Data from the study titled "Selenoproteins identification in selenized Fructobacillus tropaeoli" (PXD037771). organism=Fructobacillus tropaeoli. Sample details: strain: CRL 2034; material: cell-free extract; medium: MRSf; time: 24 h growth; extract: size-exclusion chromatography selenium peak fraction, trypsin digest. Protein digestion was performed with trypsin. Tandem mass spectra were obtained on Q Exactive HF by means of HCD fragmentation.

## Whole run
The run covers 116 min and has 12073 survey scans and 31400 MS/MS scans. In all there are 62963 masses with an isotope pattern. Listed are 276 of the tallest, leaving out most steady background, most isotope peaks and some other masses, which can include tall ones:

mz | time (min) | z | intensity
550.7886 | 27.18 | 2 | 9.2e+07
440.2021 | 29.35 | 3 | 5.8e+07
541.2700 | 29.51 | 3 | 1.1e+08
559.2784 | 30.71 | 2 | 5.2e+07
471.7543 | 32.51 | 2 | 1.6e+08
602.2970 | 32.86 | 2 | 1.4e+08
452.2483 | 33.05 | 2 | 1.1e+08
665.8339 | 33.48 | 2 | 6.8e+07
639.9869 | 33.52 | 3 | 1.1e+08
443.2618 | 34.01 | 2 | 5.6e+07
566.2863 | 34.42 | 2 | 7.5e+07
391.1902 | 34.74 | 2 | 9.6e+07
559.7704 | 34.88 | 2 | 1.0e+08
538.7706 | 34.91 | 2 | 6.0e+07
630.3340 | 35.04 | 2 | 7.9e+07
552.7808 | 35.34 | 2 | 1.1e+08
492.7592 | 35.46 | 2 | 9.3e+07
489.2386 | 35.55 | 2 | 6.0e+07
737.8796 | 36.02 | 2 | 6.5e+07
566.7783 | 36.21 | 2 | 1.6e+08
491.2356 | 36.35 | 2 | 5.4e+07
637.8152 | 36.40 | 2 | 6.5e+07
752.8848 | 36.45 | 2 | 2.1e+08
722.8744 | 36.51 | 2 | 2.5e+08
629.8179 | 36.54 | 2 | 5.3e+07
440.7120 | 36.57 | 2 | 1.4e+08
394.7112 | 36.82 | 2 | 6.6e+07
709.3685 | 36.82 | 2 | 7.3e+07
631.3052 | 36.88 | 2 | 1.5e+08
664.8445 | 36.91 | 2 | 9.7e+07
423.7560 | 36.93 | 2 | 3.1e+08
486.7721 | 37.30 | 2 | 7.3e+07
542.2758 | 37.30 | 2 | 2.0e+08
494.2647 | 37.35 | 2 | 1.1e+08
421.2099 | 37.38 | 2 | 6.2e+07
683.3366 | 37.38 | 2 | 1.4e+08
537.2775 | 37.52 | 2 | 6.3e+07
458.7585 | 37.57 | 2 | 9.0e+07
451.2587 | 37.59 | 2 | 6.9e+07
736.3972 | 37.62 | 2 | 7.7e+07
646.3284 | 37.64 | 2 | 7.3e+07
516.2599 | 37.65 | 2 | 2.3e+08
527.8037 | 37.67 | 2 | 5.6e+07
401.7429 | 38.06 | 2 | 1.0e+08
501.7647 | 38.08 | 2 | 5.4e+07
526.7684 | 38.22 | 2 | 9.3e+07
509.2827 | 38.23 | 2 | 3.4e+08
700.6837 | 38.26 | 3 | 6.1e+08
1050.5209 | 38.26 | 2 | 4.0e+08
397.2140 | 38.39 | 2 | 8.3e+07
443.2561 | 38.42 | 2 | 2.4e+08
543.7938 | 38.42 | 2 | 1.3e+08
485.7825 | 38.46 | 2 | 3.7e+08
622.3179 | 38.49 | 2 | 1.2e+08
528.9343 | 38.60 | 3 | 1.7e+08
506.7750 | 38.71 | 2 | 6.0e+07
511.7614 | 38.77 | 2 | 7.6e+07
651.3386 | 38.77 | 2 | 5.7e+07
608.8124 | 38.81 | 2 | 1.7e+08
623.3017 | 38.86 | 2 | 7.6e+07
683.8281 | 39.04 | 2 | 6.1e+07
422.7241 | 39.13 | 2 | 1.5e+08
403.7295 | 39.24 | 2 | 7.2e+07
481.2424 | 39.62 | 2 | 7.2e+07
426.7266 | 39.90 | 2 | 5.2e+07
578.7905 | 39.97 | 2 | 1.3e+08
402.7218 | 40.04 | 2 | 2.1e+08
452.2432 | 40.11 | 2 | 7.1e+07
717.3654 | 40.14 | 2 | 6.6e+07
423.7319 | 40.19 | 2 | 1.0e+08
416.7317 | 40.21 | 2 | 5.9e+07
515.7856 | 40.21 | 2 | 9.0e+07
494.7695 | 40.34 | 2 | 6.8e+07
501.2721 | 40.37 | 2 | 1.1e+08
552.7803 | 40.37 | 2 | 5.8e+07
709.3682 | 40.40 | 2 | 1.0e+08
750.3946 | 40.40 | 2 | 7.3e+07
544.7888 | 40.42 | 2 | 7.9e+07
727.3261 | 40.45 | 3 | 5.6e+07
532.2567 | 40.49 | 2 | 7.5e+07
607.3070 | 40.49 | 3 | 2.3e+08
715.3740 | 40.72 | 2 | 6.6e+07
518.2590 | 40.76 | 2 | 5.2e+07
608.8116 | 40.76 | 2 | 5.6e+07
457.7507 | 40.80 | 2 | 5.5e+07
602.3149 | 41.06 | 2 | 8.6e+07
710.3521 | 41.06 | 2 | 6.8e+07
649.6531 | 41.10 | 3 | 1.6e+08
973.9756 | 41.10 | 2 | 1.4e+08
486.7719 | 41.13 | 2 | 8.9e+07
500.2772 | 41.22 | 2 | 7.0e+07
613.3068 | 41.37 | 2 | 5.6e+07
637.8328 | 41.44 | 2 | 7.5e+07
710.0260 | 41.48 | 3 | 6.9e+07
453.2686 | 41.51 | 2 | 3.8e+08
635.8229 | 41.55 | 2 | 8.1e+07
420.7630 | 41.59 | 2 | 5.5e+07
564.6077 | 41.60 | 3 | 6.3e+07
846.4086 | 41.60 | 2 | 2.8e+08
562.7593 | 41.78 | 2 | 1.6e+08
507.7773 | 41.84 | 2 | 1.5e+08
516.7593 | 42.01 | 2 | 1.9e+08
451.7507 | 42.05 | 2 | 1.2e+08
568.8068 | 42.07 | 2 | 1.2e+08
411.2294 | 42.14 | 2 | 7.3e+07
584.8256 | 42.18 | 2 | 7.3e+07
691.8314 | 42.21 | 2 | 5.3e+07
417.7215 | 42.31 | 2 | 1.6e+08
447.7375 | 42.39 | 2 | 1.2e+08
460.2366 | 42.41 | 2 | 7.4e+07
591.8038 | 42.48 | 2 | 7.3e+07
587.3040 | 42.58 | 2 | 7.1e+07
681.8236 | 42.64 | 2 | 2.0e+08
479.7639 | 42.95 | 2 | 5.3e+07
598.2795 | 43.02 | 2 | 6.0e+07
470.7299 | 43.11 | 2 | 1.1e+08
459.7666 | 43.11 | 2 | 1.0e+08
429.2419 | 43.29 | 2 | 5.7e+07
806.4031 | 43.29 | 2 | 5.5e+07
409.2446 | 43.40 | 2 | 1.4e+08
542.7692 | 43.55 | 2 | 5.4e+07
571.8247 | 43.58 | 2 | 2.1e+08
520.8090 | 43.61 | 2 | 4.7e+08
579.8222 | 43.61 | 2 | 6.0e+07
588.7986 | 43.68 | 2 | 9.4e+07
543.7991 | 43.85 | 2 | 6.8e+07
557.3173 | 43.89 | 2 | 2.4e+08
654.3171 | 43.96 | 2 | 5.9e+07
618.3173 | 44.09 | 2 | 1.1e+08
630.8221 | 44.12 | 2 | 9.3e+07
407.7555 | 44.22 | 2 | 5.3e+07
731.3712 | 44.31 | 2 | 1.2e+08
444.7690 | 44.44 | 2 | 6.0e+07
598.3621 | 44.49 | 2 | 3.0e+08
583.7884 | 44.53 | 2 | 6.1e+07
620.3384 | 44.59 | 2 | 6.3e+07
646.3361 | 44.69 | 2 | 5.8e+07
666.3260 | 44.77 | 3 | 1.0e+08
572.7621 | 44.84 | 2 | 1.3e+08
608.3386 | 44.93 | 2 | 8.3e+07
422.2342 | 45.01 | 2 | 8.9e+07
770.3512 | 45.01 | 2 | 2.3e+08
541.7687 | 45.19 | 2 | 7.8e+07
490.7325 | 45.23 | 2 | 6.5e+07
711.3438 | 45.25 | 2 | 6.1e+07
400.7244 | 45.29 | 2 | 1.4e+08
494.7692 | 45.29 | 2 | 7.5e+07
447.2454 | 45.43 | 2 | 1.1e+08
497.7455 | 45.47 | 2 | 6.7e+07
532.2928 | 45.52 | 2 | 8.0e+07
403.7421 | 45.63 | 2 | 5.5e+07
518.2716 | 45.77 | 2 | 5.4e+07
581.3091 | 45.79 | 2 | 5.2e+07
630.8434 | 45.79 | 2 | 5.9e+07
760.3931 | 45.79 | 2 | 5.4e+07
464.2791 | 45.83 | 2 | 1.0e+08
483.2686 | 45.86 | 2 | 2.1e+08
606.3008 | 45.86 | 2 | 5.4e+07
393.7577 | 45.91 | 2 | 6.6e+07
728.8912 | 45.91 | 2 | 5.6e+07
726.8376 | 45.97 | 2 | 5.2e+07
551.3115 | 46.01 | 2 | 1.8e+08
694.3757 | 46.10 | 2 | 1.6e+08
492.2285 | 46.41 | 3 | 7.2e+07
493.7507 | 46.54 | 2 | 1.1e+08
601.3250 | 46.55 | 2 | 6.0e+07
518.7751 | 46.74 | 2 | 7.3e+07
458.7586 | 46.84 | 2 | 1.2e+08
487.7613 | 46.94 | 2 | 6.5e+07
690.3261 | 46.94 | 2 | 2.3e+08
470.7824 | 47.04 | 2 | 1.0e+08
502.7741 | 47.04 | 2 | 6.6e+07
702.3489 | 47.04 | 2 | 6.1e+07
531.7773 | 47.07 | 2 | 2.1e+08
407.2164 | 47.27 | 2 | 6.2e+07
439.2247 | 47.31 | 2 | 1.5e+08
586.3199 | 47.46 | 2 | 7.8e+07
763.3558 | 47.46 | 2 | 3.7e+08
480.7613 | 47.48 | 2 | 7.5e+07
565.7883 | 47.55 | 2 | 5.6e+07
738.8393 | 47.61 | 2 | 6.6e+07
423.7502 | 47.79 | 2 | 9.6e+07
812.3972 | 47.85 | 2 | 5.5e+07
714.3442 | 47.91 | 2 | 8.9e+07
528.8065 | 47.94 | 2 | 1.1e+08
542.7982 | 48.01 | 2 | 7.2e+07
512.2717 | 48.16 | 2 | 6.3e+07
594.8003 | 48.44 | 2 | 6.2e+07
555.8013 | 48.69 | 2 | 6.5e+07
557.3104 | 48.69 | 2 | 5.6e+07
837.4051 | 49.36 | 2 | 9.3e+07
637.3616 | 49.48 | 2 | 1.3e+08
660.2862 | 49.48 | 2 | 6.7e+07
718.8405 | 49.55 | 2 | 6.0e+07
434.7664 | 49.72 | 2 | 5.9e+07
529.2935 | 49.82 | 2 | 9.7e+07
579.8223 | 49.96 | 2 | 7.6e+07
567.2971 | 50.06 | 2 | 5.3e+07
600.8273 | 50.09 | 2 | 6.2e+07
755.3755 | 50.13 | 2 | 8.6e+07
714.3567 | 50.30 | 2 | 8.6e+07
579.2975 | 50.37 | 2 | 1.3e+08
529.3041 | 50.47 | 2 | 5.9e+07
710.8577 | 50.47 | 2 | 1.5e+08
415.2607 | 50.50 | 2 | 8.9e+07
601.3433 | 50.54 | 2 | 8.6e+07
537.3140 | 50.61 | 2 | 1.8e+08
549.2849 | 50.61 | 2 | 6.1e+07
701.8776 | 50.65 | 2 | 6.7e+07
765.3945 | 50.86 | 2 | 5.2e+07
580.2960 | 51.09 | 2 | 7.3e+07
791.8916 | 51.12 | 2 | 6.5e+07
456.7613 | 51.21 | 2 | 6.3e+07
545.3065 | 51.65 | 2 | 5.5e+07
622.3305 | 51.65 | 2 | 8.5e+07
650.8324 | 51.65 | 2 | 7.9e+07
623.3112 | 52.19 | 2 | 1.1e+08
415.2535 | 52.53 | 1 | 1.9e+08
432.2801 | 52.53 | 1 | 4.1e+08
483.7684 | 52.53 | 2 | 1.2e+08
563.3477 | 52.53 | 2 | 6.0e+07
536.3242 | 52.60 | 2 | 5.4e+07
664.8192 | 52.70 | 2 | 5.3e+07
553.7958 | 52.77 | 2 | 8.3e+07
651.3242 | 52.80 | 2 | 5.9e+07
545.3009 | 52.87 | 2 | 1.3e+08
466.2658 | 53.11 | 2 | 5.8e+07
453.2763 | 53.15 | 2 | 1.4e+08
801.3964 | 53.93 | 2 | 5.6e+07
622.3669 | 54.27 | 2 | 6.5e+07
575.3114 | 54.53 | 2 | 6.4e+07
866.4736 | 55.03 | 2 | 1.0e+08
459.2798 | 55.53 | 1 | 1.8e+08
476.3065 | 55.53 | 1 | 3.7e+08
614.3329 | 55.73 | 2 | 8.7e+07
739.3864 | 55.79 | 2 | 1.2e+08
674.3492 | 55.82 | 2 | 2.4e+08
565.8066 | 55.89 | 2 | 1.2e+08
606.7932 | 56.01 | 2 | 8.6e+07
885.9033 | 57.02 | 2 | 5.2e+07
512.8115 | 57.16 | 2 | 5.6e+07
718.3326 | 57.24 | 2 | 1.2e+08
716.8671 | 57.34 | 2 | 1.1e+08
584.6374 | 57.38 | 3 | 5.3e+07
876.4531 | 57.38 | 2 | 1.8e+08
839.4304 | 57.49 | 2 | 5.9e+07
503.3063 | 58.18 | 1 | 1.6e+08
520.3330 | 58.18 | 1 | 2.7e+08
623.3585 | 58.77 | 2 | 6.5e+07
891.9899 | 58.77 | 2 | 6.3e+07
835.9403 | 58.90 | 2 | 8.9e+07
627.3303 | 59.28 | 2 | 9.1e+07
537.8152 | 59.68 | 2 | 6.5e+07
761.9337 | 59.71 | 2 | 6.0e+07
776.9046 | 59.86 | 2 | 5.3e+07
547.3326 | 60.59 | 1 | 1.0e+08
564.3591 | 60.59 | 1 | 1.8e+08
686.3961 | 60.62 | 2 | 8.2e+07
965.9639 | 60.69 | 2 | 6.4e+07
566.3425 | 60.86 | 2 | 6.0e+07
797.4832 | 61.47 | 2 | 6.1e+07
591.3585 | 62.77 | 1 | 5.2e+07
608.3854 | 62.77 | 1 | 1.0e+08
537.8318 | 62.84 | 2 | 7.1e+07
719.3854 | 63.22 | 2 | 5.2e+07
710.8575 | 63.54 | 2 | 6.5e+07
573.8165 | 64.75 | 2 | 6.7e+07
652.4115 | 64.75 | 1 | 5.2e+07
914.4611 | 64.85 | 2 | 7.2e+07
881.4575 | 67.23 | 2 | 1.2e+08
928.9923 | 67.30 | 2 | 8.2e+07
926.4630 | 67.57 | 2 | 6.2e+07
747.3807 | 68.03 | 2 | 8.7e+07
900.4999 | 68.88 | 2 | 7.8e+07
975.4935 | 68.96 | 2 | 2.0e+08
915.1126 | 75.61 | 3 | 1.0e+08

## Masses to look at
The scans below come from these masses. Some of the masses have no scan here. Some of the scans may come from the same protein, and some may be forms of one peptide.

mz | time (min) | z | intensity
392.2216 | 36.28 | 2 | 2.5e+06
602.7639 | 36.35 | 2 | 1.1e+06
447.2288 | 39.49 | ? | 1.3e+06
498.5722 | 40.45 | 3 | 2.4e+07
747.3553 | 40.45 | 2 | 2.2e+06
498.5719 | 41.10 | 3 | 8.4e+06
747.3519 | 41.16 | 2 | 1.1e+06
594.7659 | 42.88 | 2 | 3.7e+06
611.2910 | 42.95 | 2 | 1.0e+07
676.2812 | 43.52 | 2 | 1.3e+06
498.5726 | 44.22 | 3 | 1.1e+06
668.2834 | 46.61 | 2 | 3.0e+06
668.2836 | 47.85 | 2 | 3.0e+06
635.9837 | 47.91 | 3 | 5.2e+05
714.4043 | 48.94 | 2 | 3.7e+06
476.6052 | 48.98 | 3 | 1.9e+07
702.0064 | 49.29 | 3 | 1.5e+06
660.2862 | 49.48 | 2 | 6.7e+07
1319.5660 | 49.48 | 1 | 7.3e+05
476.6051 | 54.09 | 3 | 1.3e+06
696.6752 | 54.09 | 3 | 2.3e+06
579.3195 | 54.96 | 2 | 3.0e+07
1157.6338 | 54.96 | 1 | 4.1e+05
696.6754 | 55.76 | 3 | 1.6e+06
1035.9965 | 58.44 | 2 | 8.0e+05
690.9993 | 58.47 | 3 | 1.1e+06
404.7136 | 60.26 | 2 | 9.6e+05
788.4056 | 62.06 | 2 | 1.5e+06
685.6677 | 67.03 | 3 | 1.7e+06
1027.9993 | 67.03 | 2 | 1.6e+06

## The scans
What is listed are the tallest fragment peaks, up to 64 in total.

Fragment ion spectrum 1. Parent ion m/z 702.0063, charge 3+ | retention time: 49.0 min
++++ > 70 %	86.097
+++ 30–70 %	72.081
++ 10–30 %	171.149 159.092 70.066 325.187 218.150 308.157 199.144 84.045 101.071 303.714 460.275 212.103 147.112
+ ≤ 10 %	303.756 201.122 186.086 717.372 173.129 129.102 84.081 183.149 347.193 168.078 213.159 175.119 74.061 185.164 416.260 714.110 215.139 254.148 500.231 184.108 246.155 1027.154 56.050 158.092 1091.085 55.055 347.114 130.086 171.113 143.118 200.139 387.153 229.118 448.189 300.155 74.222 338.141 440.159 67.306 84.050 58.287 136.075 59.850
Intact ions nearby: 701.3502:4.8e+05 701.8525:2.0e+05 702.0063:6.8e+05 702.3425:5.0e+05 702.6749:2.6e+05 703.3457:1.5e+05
Assignment: QGISM[Oxidation]HM[Oxidation]QTLVEAADLEAK - high, 90%
Peaks accounted for: 72.081 [V immonium] | 74.061 [y1++] | 84.045 [E-H2O immonium] | 84.081 [K-NH3 immonium] | 86.097 [L/I immonium] | 101.071 [a1+] | 129.102 [y1-H2O+] | 130.086 [y1-NH3+] | 143.118 [int. GI-CO] | 147.112 [y1+] | 158.092 [a2+] | 168.078 [b2-H2O+] | 171.113 [int. GI] | 185.164 [int. LV-CO] | 186.086 [b2+] | 200.139 [y2-H2O+] | 201.122 [y2-NH3+] | 213.159 [int. LV] | 215.139 [int. TL] | 218.150 [y2+] | 229.118 [int. VE] | 300.155 [int. VEA] | 347.193 [y3+] | 387.153 [int. EAAD] | 460.275 [y4+] | 717.372 [y7+]

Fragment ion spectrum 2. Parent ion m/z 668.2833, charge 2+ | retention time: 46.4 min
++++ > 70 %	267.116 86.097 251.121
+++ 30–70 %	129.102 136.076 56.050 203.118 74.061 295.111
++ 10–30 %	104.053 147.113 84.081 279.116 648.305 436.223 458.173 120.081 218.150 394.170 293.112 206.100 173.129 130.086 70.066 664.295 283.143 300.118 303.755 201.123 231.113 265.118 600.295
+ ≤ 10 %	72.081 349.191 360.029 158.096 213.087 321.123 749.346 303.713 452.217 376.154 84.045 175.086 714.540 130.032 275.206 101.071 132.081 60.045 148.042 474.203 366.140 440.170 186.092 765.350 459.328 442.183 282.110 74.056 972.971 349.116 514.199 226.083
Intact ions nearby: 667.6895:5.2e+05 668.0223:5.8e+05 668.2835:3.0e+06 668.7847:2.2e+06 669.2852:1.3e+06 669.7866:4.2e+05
Assignment: M[Oxidation]FYETPDSMAK - very high, 99%
Peaks accounted for: 60.045 [S immonium] | 70.066 [P immonium] | 74.061 [T immonium] | 84.045 [E-H2O immonium] | 84.081 [K-NH3 immonium] | 104.053 [M immonium] | 120.081 [F immonium] | 129.102 [y1-H2O+] | 130.086 [y1-NH3+] | 136.076 [Y immonium] | 147.113 [y1+] | 201.123 [y2-NH3+] | 218.150 [y2+] | 231.113 [b2-CH4SO+] | 267.116 [a2+] | 282.110 [int. PDS-H2O] | 295.111 [b2+] | 300.118 [int. PDS] | 349.191 [y3+] | 436.223 [y4+] | 440.170 [b3-H2O+] | 458.173 [b3+] | 648.305 [y6+] | 749.346 [y7+]

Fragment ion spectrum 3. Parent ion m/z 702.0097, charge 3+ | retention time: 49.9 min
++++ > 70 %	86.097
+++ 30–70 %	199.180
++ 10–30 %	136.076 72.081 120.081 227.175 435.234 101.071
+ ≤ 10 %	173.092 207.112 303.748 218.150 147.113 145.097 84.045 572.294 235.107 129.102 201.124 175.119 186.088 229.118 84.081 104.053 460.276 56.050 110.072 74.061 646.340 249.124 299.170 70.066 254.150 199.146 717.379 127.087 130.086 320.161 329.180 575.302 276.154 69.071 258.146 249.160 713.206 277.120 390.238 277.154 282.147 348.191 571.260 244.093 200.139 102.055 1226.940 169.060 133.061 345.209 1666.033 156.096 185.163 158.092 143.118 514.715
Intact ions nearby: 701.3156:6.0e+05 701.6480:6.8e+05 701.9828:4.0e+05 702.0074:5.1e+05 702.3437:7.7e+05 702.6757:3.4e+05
Same precursor as scan 1. The peaks in common include scan 1's b2+, y1+, y1++, y2+, y4+ and y7+.
Assignment: QGISM[Oxidation]HM[Oxidation]QTLVEAADLEAK - high, 90%
Peaks accounted for: 72.081 [V immonium] | 74.061 [y1++] | 84.045 [E-H2O immonium] | 84.081 [K-NH3 immonium] | 86.097 [L/I immonium] | 101.071 [a1+] | 102.055 [E immonium] | 104.053 [M immonium] | 110.072 [H immonium] | 129.102 [y1-H2O+] | 130.086 [y1-NH3+] | 147.113 [y1+] | 158.092 [a2+] | 169.060 [b2-NH3+] | 186.088 [b2+] | 200.139 [y2-H2O+] | 201.124 [y2-NH3+] | 218.150 [y2+] | 229.118 [int. VE] | 258.146 [int. GIS] | 282.147 [b3-NH3+] | 299.170 [b3+] | 329.180 [y3-H2O+] | 460.276 [y4+] | 514.715 [b9-H2O++] | 571.260 [b10-H2O++] | 575.302 [y5+] | 646.340 [y6+] | 717.379 [y7+]

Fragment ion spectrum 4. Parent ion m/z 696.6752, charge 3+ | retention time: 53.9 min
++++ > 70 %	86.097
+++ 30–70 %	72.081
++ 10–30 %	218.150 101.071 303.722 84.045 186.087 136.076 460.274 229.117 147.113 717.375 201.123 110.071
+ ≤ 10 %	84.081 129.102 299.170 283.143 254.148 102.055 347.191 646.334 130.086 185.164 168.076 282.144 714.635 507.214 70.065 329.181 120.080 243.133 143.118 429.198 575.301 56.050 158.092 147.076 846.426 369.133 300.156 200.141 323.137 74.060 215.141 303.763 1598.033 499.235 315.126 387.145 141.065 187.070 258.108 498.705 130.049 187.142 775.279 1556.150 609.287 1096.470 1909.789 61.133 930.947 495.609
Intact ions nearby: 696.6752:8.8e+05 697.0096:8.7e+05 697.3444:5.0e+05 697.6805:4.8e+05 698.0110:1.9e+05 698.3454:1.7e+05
Against scan 1, this peptide measures about 15.99 Da lighter. The peaks in common include scan 1's b2+, y1+, y1++, y2+, y3+, y4+ and y7+.
Assignment: QGISMHM[Oxidation]QTLVEAADLEAK - high, 85%; alternatively QGISM[Oxidation]HMQTLVEAADLEAK - very low, 10%
The doubt is over which residue is modified.
Peaks accounted for (best match): 72.081 [V immonium] | 74.060 [y1++] | 84.045 [E-H2O immonium] | 84.081 [K-NH3 immonium] | 86.097 [L/I immonium] | 101.071 [a1+] | 102.055 [E immonium] | 110.071 [H immonium] | 129.102 [y1-H2O+] | 130.086 [y1-NH3+] | 147.113 [y1+] | 158.092 [a2+] | 168.076 [b2-H2O+] | 186.087 [b2+] | 187.070 [int. AD] | 200.141 [y2-H2O+] | 201.123 [y2-NH3+] | 218.150 [y2+] | 229.117 [int. VE] | 243.133 [int. LE] | 258.108 [int. AAD] | 282.144 [b3-NH3+] | 299.170 [b3+] | 300.156 [int. VEA] | 329.181 [y3-H2O+] | 347.191 [y3+] | 429.198 [int. ADLE] | 460.274 [y4+] | 499.235 [b5-H2O+] | 507.214 [b9-NH3++] | 575.301 [y5+] | 646.334 [y6+] | 717.375 [y7+]

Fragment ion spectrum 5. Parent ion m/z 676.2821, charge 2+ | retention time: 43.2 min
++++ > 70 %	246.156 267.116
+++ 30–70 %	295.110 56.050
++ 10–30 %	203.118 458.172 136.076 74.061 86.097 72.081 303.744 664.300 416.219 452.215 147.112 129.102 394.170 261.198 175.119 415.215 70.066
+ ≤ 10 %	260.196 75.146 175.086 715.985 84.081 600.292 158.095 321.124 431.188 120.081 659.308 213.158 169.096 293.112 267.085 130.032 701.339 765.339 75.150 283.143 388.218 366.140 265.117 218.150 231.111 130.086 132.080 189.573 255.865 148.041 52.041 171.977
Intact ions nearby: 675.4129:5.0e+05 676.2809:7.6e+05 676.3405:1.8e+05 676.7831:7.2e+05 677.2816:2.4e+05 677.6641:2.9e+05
Relative to scan 2, this peptide measures about 16.00 Da heavier. Recurring here: that scan's b2+, b3+, y1+ and y2+. Shifted by that mass: that scan's y4+ to 452.215, y6+ to 664.300, y7+ to 765.339.
Assignment: M[Oxidation]FYETPDSM[Oxidation]AK - very high, 99%
Peaks accounted for: 70.066 [P immonium] | 74.061 [T immonium] | 84.081 [K-NH3 immonium] | 120.081 [F immonium] | 129.102 [y1-H2O+] | 130.086 [y1-NH3+] | 136.076 [Y immonium] | 147.112 [y1+] | 218.150 [y2+] | 231.111 [b2-CH4SO+] | 267.116 [a2+] | 295.110 [b2+] | 388.218 [y4-CH4SO+] | 452.215 [y4+] | 458.172 [b3+] | 600.292 [y6-CH4SO+] | 664.300 [y6+] | 701.339 [y7-CH4SO+] | 765.339 [y7+]

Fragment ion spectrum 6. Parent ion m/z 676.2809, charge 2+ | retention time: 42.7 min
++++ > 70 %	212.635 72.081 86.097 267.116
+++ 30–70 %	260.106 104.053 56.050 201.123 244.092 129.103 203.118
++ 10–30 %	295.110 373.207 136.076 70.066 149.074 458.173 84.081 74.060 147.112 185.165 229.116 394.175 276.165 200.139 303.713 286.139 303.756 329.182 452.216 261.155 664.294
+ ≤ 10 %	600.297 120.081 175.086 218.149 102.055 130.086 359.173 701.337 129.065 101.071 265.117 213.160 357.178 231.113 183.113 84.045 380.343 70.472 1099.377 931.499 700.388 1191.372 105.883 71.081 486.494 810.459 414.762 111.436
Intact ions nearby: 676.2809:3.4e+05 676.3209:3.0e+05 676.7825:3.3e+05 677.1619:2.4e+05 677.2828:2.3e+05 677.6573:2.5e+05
The same precursor as scan 5. Recurring here: that scan's b2+, b3+, y1+, y2+, y4+ and y6+.
Assignment: M[Oxidation]FYETPDSM[Oxidation]AK - very high, 99%
Peaks accounted for: 70.066 [P immonium] | 74.060 [T immonium] | 84.045 [E-H2O immonium] | 84.081 [K-NH3 immonium] | 102.055 [E immonium] | 104.053 [M immonium] | 120.081 [F immonium] | 129.103 [y1-H2O+] | 130.086 [y1-NH3+] | 136.076 [Y immonium] | 147.112 [y1+] | 200.139 [y2-H2O+] | 201.123 [y2-NH3+] | 218.149 [y2+] | 231.113 [b2-CH4SO+] | 267.116 [a2+] | 295.110 [b2+] | 394.175 [b3-CH4SO+] | 452.216 [y4+] | 458.173 [b3+] | 600.297 [y6-CH4SO+] | 664.294 [y6+]

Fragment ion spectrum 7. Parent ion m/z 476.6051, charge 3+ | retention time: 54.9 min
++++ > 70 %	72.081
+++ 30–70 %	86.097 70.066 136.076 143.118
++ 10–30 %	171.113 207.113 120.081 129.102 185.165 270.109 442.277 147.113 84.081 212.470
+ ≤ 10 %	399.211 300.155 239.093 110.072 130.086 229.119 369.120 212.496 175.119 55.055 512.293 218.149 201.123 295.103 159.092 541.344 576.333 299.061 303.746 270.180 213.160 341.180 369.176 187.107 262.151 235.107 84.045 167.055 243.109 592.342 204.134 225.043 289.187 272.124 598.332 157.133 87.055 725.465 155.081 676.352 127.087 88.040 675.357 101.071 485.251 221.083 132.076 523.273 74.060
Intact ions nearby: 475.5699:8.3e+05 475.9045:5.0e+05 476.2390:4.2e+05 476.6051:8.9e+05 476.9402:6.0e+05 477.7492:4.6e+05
Assignment: VAVIGSTHAGVFAAK - very high, 99%
Peaks accounted for: 72.081 [V immonium] | 74.060 [y1++] | 84.081 [K-NH3 immonium] | 86.097 [L/I immonium] | 110.072 [H immonium] | 120.081 [F immonium] | 129.102 [y1-H2O+] | 130.086 [y1-NH3+] | 143.118 [a2+] | 147.113 [y1+] | 171.113 [b2+] | 185.165 [int. VI-CO] | 201.123 [y2-NH3+] | 213.160 [int. VI] | 218.149 [y2+] | 270.180 [b3+] | 289.187 [y3+] | 523.273 [y11++] | 592.342 [y6+]

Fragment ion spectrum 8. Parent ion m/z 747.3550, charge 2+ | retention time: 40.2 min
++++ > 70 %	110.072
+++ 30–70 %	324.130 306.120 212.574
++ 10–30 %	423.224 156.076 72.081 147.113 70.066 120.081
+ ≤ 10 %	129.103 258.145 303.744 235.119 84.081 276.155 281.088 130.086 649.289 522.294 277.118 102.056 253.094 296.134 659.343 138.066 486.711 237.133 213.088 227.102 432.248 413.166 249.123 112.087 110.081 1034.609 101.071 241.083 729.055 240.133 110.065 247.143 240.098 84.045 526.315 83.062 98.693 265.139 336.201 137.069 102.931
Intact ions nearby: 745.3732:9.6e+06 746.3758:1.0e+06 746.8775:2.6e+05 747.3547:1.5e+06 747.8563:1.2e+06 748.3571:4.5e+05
Assignment: ADHPDAEVHVFEK - very high, 99%
Peaks accounted for: 70.066 [P immonium] | 72.081 [V immonium] | 84.045 [E-H2O immonium] | 84.081 [K-NH3 immonium] | 102.056 [E immonium] | 110.072 [H immonium] | 120.081 [F immonium] | 129.103 [y1-H2O+] | 130.086 [y1-NH3+] | 147.113 [y1+] | 213.088 [int. PD] | 235.119 [int. HP] | 237.133 [int. VH] | 247.143 [int. VF] | 249.123 [int. FE-CO] | 253.094 [int. DH] | 258.145 [y2-H2O+] | 276.155 [y2+] | 277.118 [int. FE] | 296.134 [a3+] | 306.120 [b3-H2O+] | 324.130 [b3+] | 336.201 [int. VHV] | 413.166 [int. PDAE] | 423.224 [y3+] | 486.711 [b9++] | 522.294 [y4+] | 649.289 [int. PDAEVH] | 659.343 [y5+]

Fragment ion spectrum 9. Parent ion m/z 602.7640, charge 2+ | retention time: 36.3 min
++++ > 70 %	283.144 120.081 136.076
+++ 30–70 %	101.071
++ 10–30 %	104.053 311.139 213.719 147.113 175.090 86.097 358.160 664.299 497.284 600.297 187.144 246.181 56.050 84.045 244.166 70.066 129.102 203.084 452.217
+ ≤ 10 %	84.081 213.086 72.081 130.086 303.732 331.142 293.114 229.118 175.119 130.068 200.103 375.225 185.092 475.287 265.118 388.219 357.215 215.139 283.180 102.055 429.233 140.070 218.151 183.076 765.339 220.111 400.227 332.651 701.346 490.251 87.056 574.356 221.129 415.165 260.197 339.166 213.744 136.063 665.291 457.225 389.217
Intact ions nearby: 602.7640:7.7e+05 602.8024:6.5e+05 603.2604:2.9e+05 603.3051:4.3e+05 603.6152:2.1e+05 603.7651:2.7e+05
Against scan 6, the neutral mass is about 147.03 Da lighter. Recurring here: that scan's y1+, y2+, y4+ and y6+. Moved by the same mass: scan 6's b3+ to 311.139 (b2+ here).
Assignment: FYETPDSM[Oxidation]AK - moderate, 70%; alternatively something unlisted - very low, 30%
Peaks accounted for: 70.066 [P immonium] | 84.045 [E-H2O immonium] | 84.081 [K-NH3 immonium] | 102.055 [E immonium] | 104.053 [M immonium] | 120.081 [F immonium] | 129.102 [y1-H2O+] | 130.086 [y1-NH3+] | 136.076 [Y immonium] | 147.113 [y1+] | 185.092 [int. PD-CO] | 213.086 [int. PD] | 218.151 [y2+] | 265.118 [int. YE-CO] | 283.144 [a2+] | 293.114 [int. YE] | 311.139 [b2+] | 332.651 [y6++] | 388.219 [y4-CH4SO+] | 452.217 [y4+] | 600.297 [y6-CH4SO+] | 664.299 [y6+] | 701.346 [y7-CH4SO+] | 765.339 [y7+]

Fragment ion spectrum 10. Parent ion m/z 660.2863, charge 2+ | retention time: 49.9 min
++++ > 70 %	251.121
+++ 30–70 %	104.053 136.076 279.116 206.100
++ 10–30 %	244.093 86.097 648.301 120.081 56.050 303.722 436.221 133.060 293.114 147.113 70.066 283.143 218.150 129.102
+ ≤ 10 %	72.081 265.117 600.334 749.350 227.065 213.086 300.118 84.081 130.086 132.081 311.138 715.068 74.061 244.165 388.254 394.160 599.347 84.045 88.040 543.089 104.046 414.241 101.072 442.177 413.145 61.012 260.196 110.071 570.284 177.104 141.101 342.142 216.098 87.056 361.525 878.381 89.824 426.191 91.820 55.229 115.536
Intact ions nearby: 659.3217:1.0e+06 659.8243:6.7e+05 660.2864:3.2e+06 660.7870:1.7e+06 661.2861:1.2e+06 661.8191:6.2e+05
Relative to scan 2, the neutral mass is about 15.99 Da lighter. Shared peaks include scan 2's y1+, y2+, y4+, y6+ and y7+. Moved by the same mass: scan 2's b2+ to 279.116, b3+ to 442.177.
Assignment: MFYETPDSMAK - very high, 99%
Peaks accounted for: 70.066 [P immonium] | 74.061 [T immonium] | 84.045 [E-H2O immonium] | 84.081 [K-NH3 immonium] | 88.040 [D immonium] | 104.053 [M immonium] | 120.081 [F immonium] | 129.102 [y1-H2O+] | 130.086 [y1-NH3+] | 136.076 [Y immonium] | 147.113 [y1+] | 213.086 [int. PD] | 218.150 [y2+] | 251.121 [a2+] | 265.117 [int. YE-CO] | 279.116 [b2+] | 283.143 [int. FY-CO] | 293.114 [int. YE] | 300.118 [int. PDS] | 311.138 [int. FY] | 394.160 [int. YET] | 436.221 [y4+] | 442.177 [b3+] | 648.301 [y6+] | 749.350 [y7+] | 878.381 [y8+]

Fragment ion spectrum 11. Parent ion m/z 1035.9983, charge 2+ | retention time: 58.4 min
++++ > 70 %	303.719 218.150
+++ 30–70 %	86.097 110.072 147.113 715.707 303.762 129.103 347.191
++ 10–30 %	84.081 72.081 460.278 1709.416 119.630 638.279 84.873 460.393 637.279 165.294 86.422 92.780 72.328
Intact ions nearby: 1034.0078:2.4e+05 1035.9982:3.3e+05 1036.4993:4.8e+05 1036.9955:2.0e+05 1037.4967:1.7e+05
Compared with scan 4, this peptide measures about 17.02 Da lighter. Shared peaks include scan 4's y1+, y2+, y3+ and y4+.
Assignment: [Gln->pyro-Glu]-QGISMHM[Oxidation]QTLVEAADLEAK - high, 85%; alternatively something unlisted - very low, 15%
Peaks accounted for: 72.081 [V immonium] | 84.081 [K-NH3 immonium] | 86.097 [L/I immonium] | 110.072 [H immonium] | 129.103 [y1-H2O+] | 147.113 [y1+] | 218.150 [y2+] | 347.191 [y3+] | 460.278 [y4+] | 637.279 [b6+]

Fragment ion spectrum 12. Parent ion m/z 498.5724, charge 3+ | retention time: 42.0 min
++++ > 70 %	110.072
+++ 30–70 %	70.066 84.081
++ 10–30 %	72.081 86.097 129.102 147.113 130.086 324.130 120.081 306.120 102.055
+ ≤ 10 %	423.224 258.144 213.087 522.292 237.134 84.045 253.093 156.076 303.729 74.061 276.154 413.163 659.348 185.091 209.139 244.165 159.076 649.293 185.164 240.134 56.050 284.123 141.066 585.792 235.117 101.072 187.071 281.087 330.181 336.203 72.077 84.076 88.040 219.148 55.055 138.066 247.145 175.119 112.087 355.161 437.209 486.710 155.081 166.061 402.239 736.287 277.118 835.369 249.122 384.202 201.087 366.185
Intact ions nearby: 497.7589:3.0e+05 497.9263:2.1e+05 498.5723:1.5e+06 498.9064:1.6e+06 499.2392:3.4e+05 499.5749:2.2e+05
Same neutral mass as scan 8, in a different charge state, but 2 min later. Recurring here: scan 8's b3+, b9++, y1+, y2+, y3+, y4+ and y5+.
Assignment: ADHPDAEVHVFEK - very high, 99%
Peaks accounted for: 70.066 [P immonium] | 72.081 [V immonium] | 74.061 [y1++] | 84.045 [E-H2O immonium] | 84.081 [K-NH3 immonium] | 88.040 [D immonium] | 102.055 [E immonium] | 110.072 [H immonium] | 120.081 [F immonium] | 129.102 [y1-H2O+] | 130.086 [y1-NH3+] | 147.113 [y1+] | 159.076 [a2+] | 185.091 [int. PD-CO] | 187.071 [b2+] | 201.087 [int. AE] | 209.139 [int. VH-CO] | 213.087 [int. PD] | 219.148 [int. VF-CO] | 235.117 [int. HP] | 237.134 [int. VH] | 247.145 [int. VF] | 249.122 [int. FE-CO] | 253.093 [int. DH] | 258.144 [y2-H2O+] | 276.154 [y2+] | 277.118 [int. FE] | 284.123 [int. PDA] | 306.120 [b3-H2O+] | 324.130 [b3+] | 330.181 [y5++] | 336.203 [int. VHV] | 384.202 [int. HVF] | 423.224 [y3+] | 486.710 [b9++] | 522.292 [y4+] | 585.792 [y10++] | 649.293 [int. PDAEVH] | 659.348 [y5+] | 736.287 [b7+] | 835.369 [b8+]

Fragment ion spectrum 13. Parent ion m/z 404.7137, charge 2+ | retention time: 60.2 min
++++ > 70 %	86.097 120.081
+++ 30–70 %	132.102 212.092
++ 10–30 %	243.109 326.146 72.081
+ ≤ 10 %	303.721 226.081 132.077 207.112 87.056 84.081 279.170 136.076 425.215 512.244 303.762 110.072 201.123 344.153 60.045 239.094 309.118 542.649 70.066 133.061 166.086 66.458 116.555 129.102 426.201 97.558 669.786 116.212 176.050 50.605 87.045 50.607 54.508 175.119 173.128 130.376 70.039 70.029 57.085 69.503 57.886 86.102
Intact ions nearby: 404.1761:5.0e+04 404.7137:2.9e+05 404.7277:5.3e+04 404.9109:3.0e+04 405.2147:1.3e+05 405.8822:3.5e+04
Assignment: NQTVSFL - moderate, 80%; alternatively something unlisted - very low, 20%
Peaks accounted for: 60.045 [S immonium] | 72.081 [V immonium] | 86.097 [L/I immonium] | 87.056 [a1+] | 120.081 [F immonium] | 132.102 [y1+] | 173.128 [int. TV-CO] | 201.123 [int. TV] | 226.081 [b2-NH3+] | 243.109 [b2+] | 279.170 [y2+] | 326.146 [b3-H2O+] | 344.153 [b3+] | 425.215 [b4-H2O+] | 426.201 [b4-NH3+] | 512.244 [b5-H2O+]

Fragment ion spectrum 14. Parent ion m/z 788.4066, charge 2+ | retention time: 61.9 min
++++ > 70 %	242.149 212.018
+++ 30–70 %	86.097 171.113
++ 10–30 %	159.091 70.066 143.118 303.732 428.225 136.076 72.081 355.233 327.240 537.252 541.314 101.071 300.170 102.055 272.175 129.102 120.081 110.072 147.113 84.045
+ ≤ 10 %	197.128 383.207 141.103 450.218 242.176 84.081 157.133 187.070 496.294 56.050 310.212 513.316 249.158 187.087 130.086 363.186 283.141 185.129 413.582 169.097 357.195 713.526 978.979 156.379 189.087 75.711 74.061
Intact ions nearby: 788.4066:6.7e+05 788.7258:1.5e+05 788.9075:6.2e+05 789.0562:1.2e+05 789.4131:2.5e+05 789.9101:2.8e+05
Assignment: GIALWIGDNVSSTDK - very high, 99%
Peaks accounted for: 72.081 [V immonium] | 74.061 [T immonium] | 84.081 [K-NH3 immonium] | 86.097 [L/I immonium] | 129.102 [y1-H2O+] | 130.086 [y1-NH3+] | 143.118 [a2+] | 147.113 [y1+] | 157.133 [int. IA-CO] | 159.091 [W immonium] | 171.113 [b2+] | 185.129 [int. IA] | 189.087 [int. ST] | 242.149 [b3+] | 272.175 [int. LW-CO] | 300.170 [int. LW] | 327.240 [a4+] | 355.233 [b4+] | 357.195 [int. WIG] | 363.186 [y3+] | 450.218 [y4+] | 513.316 [a5+] | 537.252 [y5+] | 541.314 [b5+]

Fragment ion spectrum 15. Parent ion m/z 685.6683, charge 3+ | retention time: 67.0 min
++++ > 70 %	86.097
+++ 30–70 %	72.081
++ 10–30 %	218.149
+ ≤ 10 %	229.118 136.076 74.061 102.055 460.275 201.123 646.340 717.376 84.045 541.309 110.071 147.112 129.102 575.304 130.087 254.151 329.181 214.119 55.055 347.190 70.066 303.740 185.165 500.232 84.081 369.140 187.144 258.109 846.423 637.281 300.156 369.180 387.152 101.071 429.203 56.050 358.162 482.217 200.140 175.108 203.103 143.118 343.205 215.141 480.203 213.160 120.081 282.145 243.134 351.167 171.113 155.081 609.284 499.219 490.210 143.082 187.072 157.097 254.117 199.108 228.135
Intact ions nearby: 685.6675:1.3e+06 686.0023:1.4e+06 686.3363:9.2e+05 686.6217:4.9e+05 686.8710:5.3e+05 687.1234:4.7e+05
Compared with scan 11, the neutral mass is about 16.00 Da lighter. Recurring here: scan 11's b6+, y1+, y2+, y3+ and y4+.
Assignment: [Gln->pyro-Glu]-QGISMHMQTLVEAADLEAK - very high, 99%
Peaks accounted for: 72.081 [V immonium] | 74.061 [y1++] | 84.045 [a1+] | 84.081 [K-NH3 immonium] | 86.097 [L/I immonium] | 101.071 [Q immonium] | 102.055 [E immonium] | 110.071 [H immonium] | 129.102 [y1-H2O+] | 130.087 [y1-NH3+] | 143.082 [int. AA] | 143.118 [int. GI-CO] | 147.112 [y1+] | 171.113 [int. GI] | 185.165 [int. LV-CO] | 187.072 [int. AD] | 187.144 [int. TL-CO] | 200.140 [y2-H2O+] | 201.123 [y2-NH3+] | 213.160 [int. LV] | 215.141 [int. TL] | 218.149 [y2+] | 229.118 [int. VE] | 243.134 [int. LE] | 254.151 [a3+] | 258.109 [int. AAD] | 282.145 [b3+] | 300.156 [int. VEA] | 329.181 [y3-H2O+] | 347.190 [y3+] | 351.167 [b4-H2O+] | 358.162 [int. DLE] | 369.180 [b4+] | 387.152 [int. EAAD] | 460.275 [y4+] | 490.210 [b9-H2O++] | 499.219 [b9++] | 575.304 [y5+] | 609.284 [a6+] | 637.281 [b6+] | 646.340 [y6+] | 717.376 [y7+] | 846.423 [y8+]

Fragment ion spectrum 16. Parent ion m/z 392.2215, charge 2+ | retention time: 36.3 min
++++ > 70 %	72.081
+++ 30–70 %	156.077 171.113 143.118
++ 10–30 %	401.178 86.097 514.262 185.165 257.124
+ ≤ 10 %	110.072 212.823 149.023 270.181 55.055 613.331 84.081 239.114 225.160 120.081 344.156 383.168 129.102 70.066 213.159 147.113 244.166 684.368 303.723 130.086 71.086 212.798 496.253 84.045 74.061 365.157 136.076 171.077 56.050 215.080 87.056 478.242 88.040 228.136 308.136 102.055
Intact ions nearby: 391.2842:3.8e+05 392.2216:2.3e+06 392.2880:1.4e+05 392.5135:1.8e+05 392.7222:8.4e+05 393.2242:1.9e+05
Assignment: VAVIGSTH - very high, 99%
Peaks accounted for: 72.081 [V immonium] | 74.061 [T immonium] | 86.097 [L/I immonium] | 110.072 [H immonium] | 143.118 [a2+] | 156.077 [y1+] | 171.113 [b2+] | 185.165 [int. VI-CO] | 213.159 [int. VI] | 239.114 [y2-H2O+] | 257.124 [y2+] | 270.181 [b3+] | 344.156 [y3+] | 383.168 [y4-H2O+] | 401.178 [y4+] | 496.253 [y5-H2O+] | 514.262 [y5+] | 613.331 [y6+] | 684.368 [y7+]

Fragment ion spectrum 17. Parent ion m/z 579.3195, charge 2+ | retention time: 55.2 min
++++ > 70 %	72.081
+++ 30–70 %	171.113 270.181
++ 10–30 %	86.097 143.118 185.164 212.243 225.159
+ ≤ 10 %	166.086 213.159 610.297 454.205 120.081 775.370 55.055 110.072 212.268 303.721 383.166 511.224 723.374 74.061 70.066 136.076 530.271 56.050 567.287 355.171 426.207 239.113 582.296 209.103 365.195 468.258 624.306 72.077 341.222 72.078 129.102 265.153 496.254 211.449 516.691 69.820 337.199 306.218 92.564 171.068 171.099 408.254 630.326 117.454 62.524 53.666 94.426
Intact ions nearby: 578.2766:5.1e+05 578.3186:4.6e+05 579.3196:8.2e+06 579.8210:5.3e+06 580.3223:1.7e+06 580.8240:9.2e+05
Compared with scan 16, the neutral mass is about 374.20 Da heavier. Recurring here: scan 16's b2+ and b3+. Moved by the same mass: that scan's y1+ to 530.271 (y5+ here), y4+ to 775.370 (y8+ here).
Assignment: VAVIGSTHAGVF - very high, 99%
Peaks accounted for: 72.081 [V immonium] | 74.061 [T immonium] | 86.097 [L/I immonium] | 110.072 [H immonium] | 120.081 [F immonium] | 143.118 [a2+] | 166.086 [y1+] | 171.113 [b2+] | 185.164 [int. VI-CO] | 209.103 [int. HA] | 213.159 [int. VI] | 239.113 [int. TH] | 265.153 [y2+] | 270.181 [b3+] | 365.195 [int. HAGV] | 383.166 [int. GSTH] | 530.271 [y5+] | 775.370 [y8+]

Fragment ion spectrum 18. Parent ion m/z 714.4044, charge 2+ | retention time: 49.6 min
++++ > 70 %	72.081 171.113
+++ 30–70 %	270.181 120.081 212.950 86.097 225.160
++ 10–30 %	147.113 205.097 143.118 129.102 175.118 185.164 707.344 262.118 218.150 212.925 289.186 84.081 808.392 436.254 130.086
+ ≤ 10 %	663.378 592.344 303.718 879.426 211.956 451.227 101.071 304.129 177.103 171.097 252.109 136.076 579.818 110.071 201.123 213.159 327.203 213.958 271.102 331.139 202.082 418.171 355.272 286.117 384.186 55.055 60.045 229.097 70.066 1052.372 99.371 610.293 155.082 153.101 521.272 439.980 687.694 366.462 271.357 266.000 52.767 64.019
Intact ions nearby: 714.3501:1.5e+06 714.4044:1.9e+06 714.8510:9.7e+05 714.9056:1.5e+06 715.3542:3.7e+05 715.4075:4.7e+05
Same neutral mass as scan 7, in a different charge state, but 5 min earlier. The peaks in common include that scan's b2+, b3+, y1+, y2+, y3+ and y6+.
Assignment: VAVIGSTHAGVFAAK - very high, 99%
Peaks accounted for: 60.045 [S immonium] | 72.081 [V immonium] | 84.081 [K-NH3 immonium] | 86.097 [L/I immonium] | 110.071 [H immonium] | 120.081 [F immonium] | 129.102 [y1-H2O+] | 130.086 [y1-NH3+] | 143.118 [a2+] | 147.113 [y1+] | 153.101 [b2-H2O+] | 171.113 [b2+] | 185.164 [int. VI-CO] | 201.123 [y2-NH3+] | 213.159 [int. VI] | 218.150 [y2+] | 270.181 [b3+] | 289.186 [y3+] | 436.254 [y4+] | 579.818 [y12++] | 592.344 [y6+] | 663.378 [y7+]
Probably mixed in: FGGSSLATGAQFER [z=2] - 175.118 [y1+] | 205.097 [b2+] | 262.118 [b3+] | 451.227 [y3+] | 707.344 [y6+] | 808.392 [y7+] | 879.426 [y8+]

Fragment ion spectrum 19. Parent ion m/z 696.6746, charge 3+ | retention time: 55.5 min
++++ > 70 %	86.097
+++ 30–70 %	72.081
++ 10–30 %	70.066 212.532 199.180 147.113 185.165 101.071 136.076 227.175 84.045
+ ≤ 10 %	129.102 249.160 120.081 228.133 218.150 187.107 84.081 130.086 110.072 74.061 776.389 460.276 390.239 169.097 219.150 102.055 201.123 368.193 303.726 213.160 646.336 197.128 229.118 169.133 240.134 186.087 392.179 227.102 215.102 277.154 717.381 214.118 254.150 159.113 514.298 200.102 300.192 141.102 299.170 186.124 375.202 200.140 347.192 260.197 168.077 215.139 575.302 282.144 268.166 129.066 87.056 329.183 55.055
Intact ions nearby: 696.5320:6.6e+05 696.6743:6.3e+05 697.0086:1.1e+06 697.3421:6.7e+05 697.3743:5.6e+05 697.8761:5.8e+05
Same precursor as scan 4, but 2 min later. Recurring here: that scan's y1+, y1++, y2+, y3+, y4+, y5+, y6+ and y7+.
Assignment: QGISMHM[Oxidation]QTLVEAADLEAK - moderate, 70%; alternatively QGISM[Oxidation]HMQTLVEAADLEAK - very low, 30%
The doubt is over which residue is modified.
Peaks accounted for (best match): 72.081 [V immonium] | 74.061 [y1++] | 84.045 [E-H2O immonium] | 84.081 [K-NH3 immonium] | 86.097 [L/I immonium] | 101.071 [a1+] | 102.055 [E immonium] | 110.072 [H immonium] | 129.102 [y1-H2O+] | 130.086 [y1-NH3+] | 147.113 [y1+] | 168.077 [b2-H2O+] | 185.165 [int. LV-CO] | 186.087 [b2+] | 197.128 [int. TL-H2O] | 200.140 [y2-H2O+] | 201.123 [y2-NH3+] | 213.160 [int. LV] | 215.139 [int. TL] | 218.150 [y2+] | 229.118 [int. VE] | 282.144 [b3-NH3+] | 299.170 [b3+] | 329.183 [y3-H2O+] | 347.192 [y3+] | 368.193 [b4-H2O+] | 460.276 [y4+] | 575.302 [y5+] | 646.336 [y6+] | 717.381 [y7+]

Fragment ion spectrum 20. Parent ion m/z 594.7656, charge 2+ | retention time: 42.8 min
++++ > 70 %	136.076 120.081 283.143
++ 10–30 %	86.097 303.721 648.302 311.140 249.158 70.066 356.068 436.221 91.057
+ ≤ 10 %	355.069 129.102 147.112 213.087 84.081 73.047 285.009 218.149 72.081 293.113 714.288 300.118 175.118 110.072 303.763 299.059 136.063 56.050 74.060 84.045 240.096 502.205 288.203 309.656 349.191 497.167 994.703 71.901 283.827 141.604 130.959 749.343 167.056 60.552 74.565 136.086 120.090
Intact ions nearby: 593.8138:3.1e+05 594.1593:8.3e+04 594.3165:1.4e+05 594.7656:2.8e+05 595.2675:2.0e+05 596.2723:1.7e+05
Relative to scan 10, the neutral mass is about 131.04 Da lighter. Shared peaks include that scan's y1+, y2+, y4+, y6+ and y7+. Shifted by that mass: that scan's b3+ to 311.140 (b2+ here).
Assignment: FYETPDSMAK - high, 90%
Peaks accounted for: 70.066 [P immonium] | 74.060 [T immonium] | 84.045 [E-H2O immonium] | 84.081 [K-NH3 immonium] | 120.081 [F immonium] | 129.102 [y1-H2O+] | 136.076 [Y immonium] | 147.112 [y1+] | 213.087 [int. PD] | 218.149 [y2+] | 283.143 [a2+] | 293.113 [int. YE] | 300.118 [int. PDS] | 311.140 [b2+] | 349.191 [y3+] | 436.221 [y4+] | 648.302 [y6+] | 749.343 [y7+]

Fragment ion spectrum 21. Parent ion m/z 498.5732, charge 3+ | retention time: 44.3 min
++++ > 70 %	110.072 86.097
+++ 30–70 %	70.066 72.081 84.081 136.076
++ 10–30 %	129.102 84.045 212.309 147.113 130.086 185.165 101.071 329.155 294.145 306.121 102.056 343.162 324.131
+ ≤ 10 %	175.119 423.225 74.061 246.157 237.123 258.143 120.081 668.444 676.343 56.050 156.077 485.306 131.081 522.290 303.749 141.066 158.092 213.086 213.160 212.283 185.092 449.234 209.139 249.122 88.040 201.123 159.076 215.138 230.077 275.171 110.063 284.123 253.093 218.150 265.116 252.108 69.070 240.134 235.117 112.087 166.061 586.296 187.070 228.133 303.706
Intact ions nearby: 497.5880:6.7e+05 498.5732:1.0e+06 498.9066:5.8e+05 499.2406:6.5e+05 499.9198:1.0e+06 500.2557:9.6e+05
The same neutral mass as scan 8, at another charge, but 4 min later. Recurring here: that scan's b3+, y1+, y3+ and y4+.
Assignment: ADHPDAEVHVFEK - high, 90%
Peaks accounted for: 70.066 [P immonium] | 72.081 [V immonium] | 74.061 [y1++] | 84.045 [E-H2O immonium] | 84.081 [K-NH3 immonium] | 88.040 [D immonium] | 102.056 [E immonium] | 110.072 [H immonium] | 120.081 [F immonium] | 129.102 [y1-H2O+] | 130.086 [y1-NH3+] | 147.113 [y1+] | 159.076 [a2+] | 187.070 [b2+] | 258.143 [y2-H2O+] | 284.123 [int. PDA] | 306.121 [b3-H2O+] | 324.131 [b3+] | 423.225 [y3+] | 522.290 [y4+]

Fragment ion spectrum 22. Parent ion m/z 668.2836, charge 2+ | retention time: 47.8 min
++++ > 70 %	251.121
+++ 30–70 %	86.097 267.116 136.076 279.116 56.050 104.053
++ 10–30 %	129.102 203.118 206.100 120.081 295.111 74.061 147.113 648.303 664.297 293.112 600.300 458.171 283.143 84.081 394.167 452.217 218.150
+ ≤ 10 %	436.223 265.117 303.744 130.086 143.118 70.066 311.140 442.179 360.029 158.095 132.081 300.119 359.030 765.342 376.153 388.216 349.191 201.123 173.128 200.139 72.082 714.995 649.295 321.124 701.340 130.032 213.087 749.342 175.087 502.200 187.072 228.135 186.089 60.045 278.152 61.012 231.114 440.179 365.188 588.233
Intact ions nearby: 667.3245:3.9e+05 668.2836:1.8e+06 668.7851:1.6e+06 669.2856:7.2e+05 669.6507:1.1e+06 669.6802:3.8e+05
Against scan 6, the neutral mass is about 15.99 Da lighter. Recurring here: scan 6's y1+, y2+, y4+ and y6+. Shifted by that mass: scan 6's b2+ to 279.116, b3+ to 442.179.
Assignment: MFYETPDSM[Oxidation]AK - moderate, 80%; alternatively M[Oxidation]FYETPDSMAK - very low, 15%
The doubt is over which residue is modified.
Peaks accounted for (best match): 60.045 [S immonium] | 70.066 [P immonium] | 74.061 [T immonium] | 84.081 [K-NH3 immonium] | 104.053 [M immonium] | 120.081 [F immonium] | 129.102 [y1-H2O+] | 130.086 [y1-NH3+] | 136.076 [Y immonium] | 147.113 [y1+] | 200.139 [y2-H2O+] | 201.123 [y2-NH3+] | 218.150 [y2+] | 251.121 [a2+] | 279.116 [b2+] | 300.119 [int. PDS] | 365.188 [y3+] | 388.216 [y4-CH4SO+] | 440.179 [int. FYE] | 442.179 [b3+] | 452.217 [y4+] | 600.300 [y6-CH4SO+] | 664.297 [y6+] | 765.342 [y7+]

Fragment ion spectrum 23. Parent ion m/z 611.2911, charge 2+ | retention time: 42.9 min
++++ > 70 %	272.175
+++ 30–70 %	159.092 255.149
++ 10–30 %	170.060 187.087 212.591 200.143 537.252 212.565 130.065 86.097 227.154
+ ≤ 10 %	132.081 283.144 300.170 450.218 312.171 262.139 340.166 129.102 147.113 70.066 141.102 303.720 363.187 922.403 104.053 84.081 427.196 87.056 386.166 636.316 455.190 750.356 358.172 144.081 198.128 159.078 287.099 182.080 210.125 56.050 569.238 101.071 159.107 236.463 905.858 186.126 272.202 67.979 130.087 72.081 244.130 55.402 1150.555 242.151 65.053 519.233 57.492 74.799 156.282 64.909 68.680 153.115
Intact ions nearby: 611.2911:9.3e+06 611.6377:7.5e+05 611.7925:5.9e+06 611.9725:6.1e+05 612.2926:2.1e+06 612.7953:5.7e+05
Compared with scan 14, this peptide measures about 354.23 Da lighter. Shared peaks include scan 14's y1+, y3+, y4+ and y5+.
Assignment: WIGDNVSSTDK - very high, 99%
Peaks accounted for: 72.081 [V immonium] | 84.081 [K-NH3 immonium] | 86.097 [L/I immonium] | 87.056 [N immonium] | 129.102 [y1-H2O+] | 130.087 [y1-NH3+] | 147.113 [y1+] | 159.092 [W immonium] | 244.130 [y2-H2O+] | 262.139 [y2+] | 272.175 [a2+] | 287.099 [int. GDN] | 300.170 [b2+] | 363.187 [y3+] | 386.166 [int. GDNV] | 450.218 [y4+] | 519.233 [y5-H2O+] | 537.252 [y5+] | 569.238 [b5-NH3+] | 636.316 [y6+] | 750.356 [y7+] | 922.403 [y9+]

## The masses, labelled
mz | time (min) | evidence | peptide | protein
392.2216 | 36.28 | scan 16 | VAVIGSTH | Or a related oxidoreductase (FadH2) (A0ABN9YIA0)
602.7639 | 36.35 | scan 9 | FYETPDSM[Oxidation]AK (uncertain) | Or a related oxidoreductase (FadH2) (A0ABN9YIA0), if the peptide is right
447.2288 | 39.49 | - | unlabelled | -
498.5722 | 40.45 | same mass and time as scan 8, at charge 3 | ADHPDAEVHVFEK | Or a related oxidoreductase (FadH2) (A0ABN9YIA0)
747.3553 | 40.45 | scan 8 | ADHPDAEVHVFEK | Or a related oxidoreductase (FadH2) (A0ABN9YIA0)
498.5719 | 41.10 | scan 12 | ADHPDAEVHVFEK | Or a related oxidoreductase (FadH2) (A0ABN9YIA0)
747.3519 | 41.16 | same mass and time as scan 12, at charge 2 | ADHPDAEVHVFEK | Or a related oxidoreductase (FadH2) (A0ABN9YIA0)
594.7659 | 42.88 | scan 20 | FYETPDSMAK | Or a related oxidoreductase (FadH2) (A0ABN9YIA0)
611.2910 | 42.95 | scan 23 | WIGDNVSSTDK | Or a related oxidoreductase (FadH2) (A0ABN9YIA0)
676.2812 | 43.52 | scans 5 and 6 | M[Oxidation]FYETPDSM[Oxidation]AK | Or a related oxidoreductase (FadH2) (A0ABN9YIA0)
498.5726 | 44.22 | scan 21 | ADHPDAEVHVFEK | Or a related oxidoreductase (FadH2) (A0ABN9YIA0)
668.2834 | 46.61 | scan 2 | M[Oxidation]FYETPDSMAK | Or a related oxidoreductase (FadH2) (A0ABN9YIA0)
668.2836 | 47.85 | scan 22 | MFYETPDSM[Oxidation]AK (site uncertain) | Or a related oxidoreductase (FadH2) (A0ABN9YIA0)
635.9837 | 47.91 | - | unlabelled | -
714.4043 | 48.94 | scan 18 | VAVIGSTHAGVFAAK | Or a related oxidoreductase (FadH2) (A0ABN9YIA0)
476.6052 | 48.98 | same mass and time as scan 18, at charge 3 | VAVIGSTHAGVFAAK | Or a related oxidoreductase (FadH2) (A0ABN9YIA0)
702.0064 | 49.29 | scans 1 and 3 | QGISM[Oxidation]HM[Oxidation]QTLVEAADLEAK | Or a related oxidoreductase (FadH2) (A0ABN9YIA0)
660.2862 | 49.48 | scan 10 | MFYETPDSMAK | Or a related oxidoreductase (FadH2) (A0ABN9YIA0)
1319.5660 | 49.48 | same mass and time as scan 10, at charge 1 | MFYETPDSMAK | Or a related oxidoreductase (FadH2) (A0ABN9YIA0)
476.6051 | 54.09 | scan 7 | VAVIGSTHAGVFAAK | Or a related oxidoreductase (FadH2) (A0ABN9YIA0)
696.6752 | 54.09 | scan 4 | QGISMHM[Oxidation]QTLVEAADLEAK (site uncertain) | Or a related oxidoreductase (FadH2) (A0ABN9YIA0)
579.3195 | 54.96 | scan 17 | VAVIGSTHAGVF | Or a related oxidoreductase (FadH2) (A0ABN9YIA0)
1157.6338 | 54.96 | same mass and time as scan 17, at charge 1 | VAVIGSTHAGVF | Or a related oxidoreductase (FadH2) (A0ABN9YIA0)
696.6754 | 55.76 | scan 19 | QGISMHM[Oxidation]QTLVEAADLEAK (site uncertain) | Or a related oxidoreductase (FadH2) (A0ABN9YIA0)
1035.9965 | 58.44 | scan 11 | [Gln->pyro-Glu]-QGISMHM[Oxidation]QTLVEAADLEAK | Or a related oxidoreductase (FadH2) (A0ABN9YIA0)
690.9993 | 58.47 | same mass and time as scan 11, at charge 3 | [Gln->pyro-Glu]-QGISMHM[Oxidation]QTLVEAADLEAK | Or a related oxidoreductase (FadH2) (A0ABN9YIA0)
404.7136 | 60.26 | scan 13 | NQTVSFL (uncertain) | Or a related oxidoreductase (FadH2) (A0ABN9YIA0), if the peptide is right
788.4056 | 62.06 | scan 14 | GIALWIGDNVSSTDK | Or a related oxidoreductase (FadH2) (A0ABN9YIA0)
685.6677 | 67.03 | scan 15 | [Gln->pyro-Glu]-QGISMHMQTLVEAADLEAK | Or a related oxidoreductase (FadH2) (A0ABN9YIA0)
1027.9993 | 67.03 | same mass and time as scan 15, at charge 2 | [Gln->pyro-Glu]-QGISMHMQTLVEAADLEAK | Or a related oxidoreductase (FadH2) (A0ABN9YIA0)

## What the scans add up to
- Scans 1, 2, 3, 4, 5, 6, 7, 8, 10, 11, 12, 14, 15, 16, 17, 18, 19, 20, 21, 22 and 23: 9 peptides of Or a related oxidoreductase (FadH2) (R53137_KAKDMLNK_00078, A0ABN9YIA0). These scans cover residues 3-17, 21-33 and 43-87 of its 446 residues. Scans 9 and 13 may belong here too.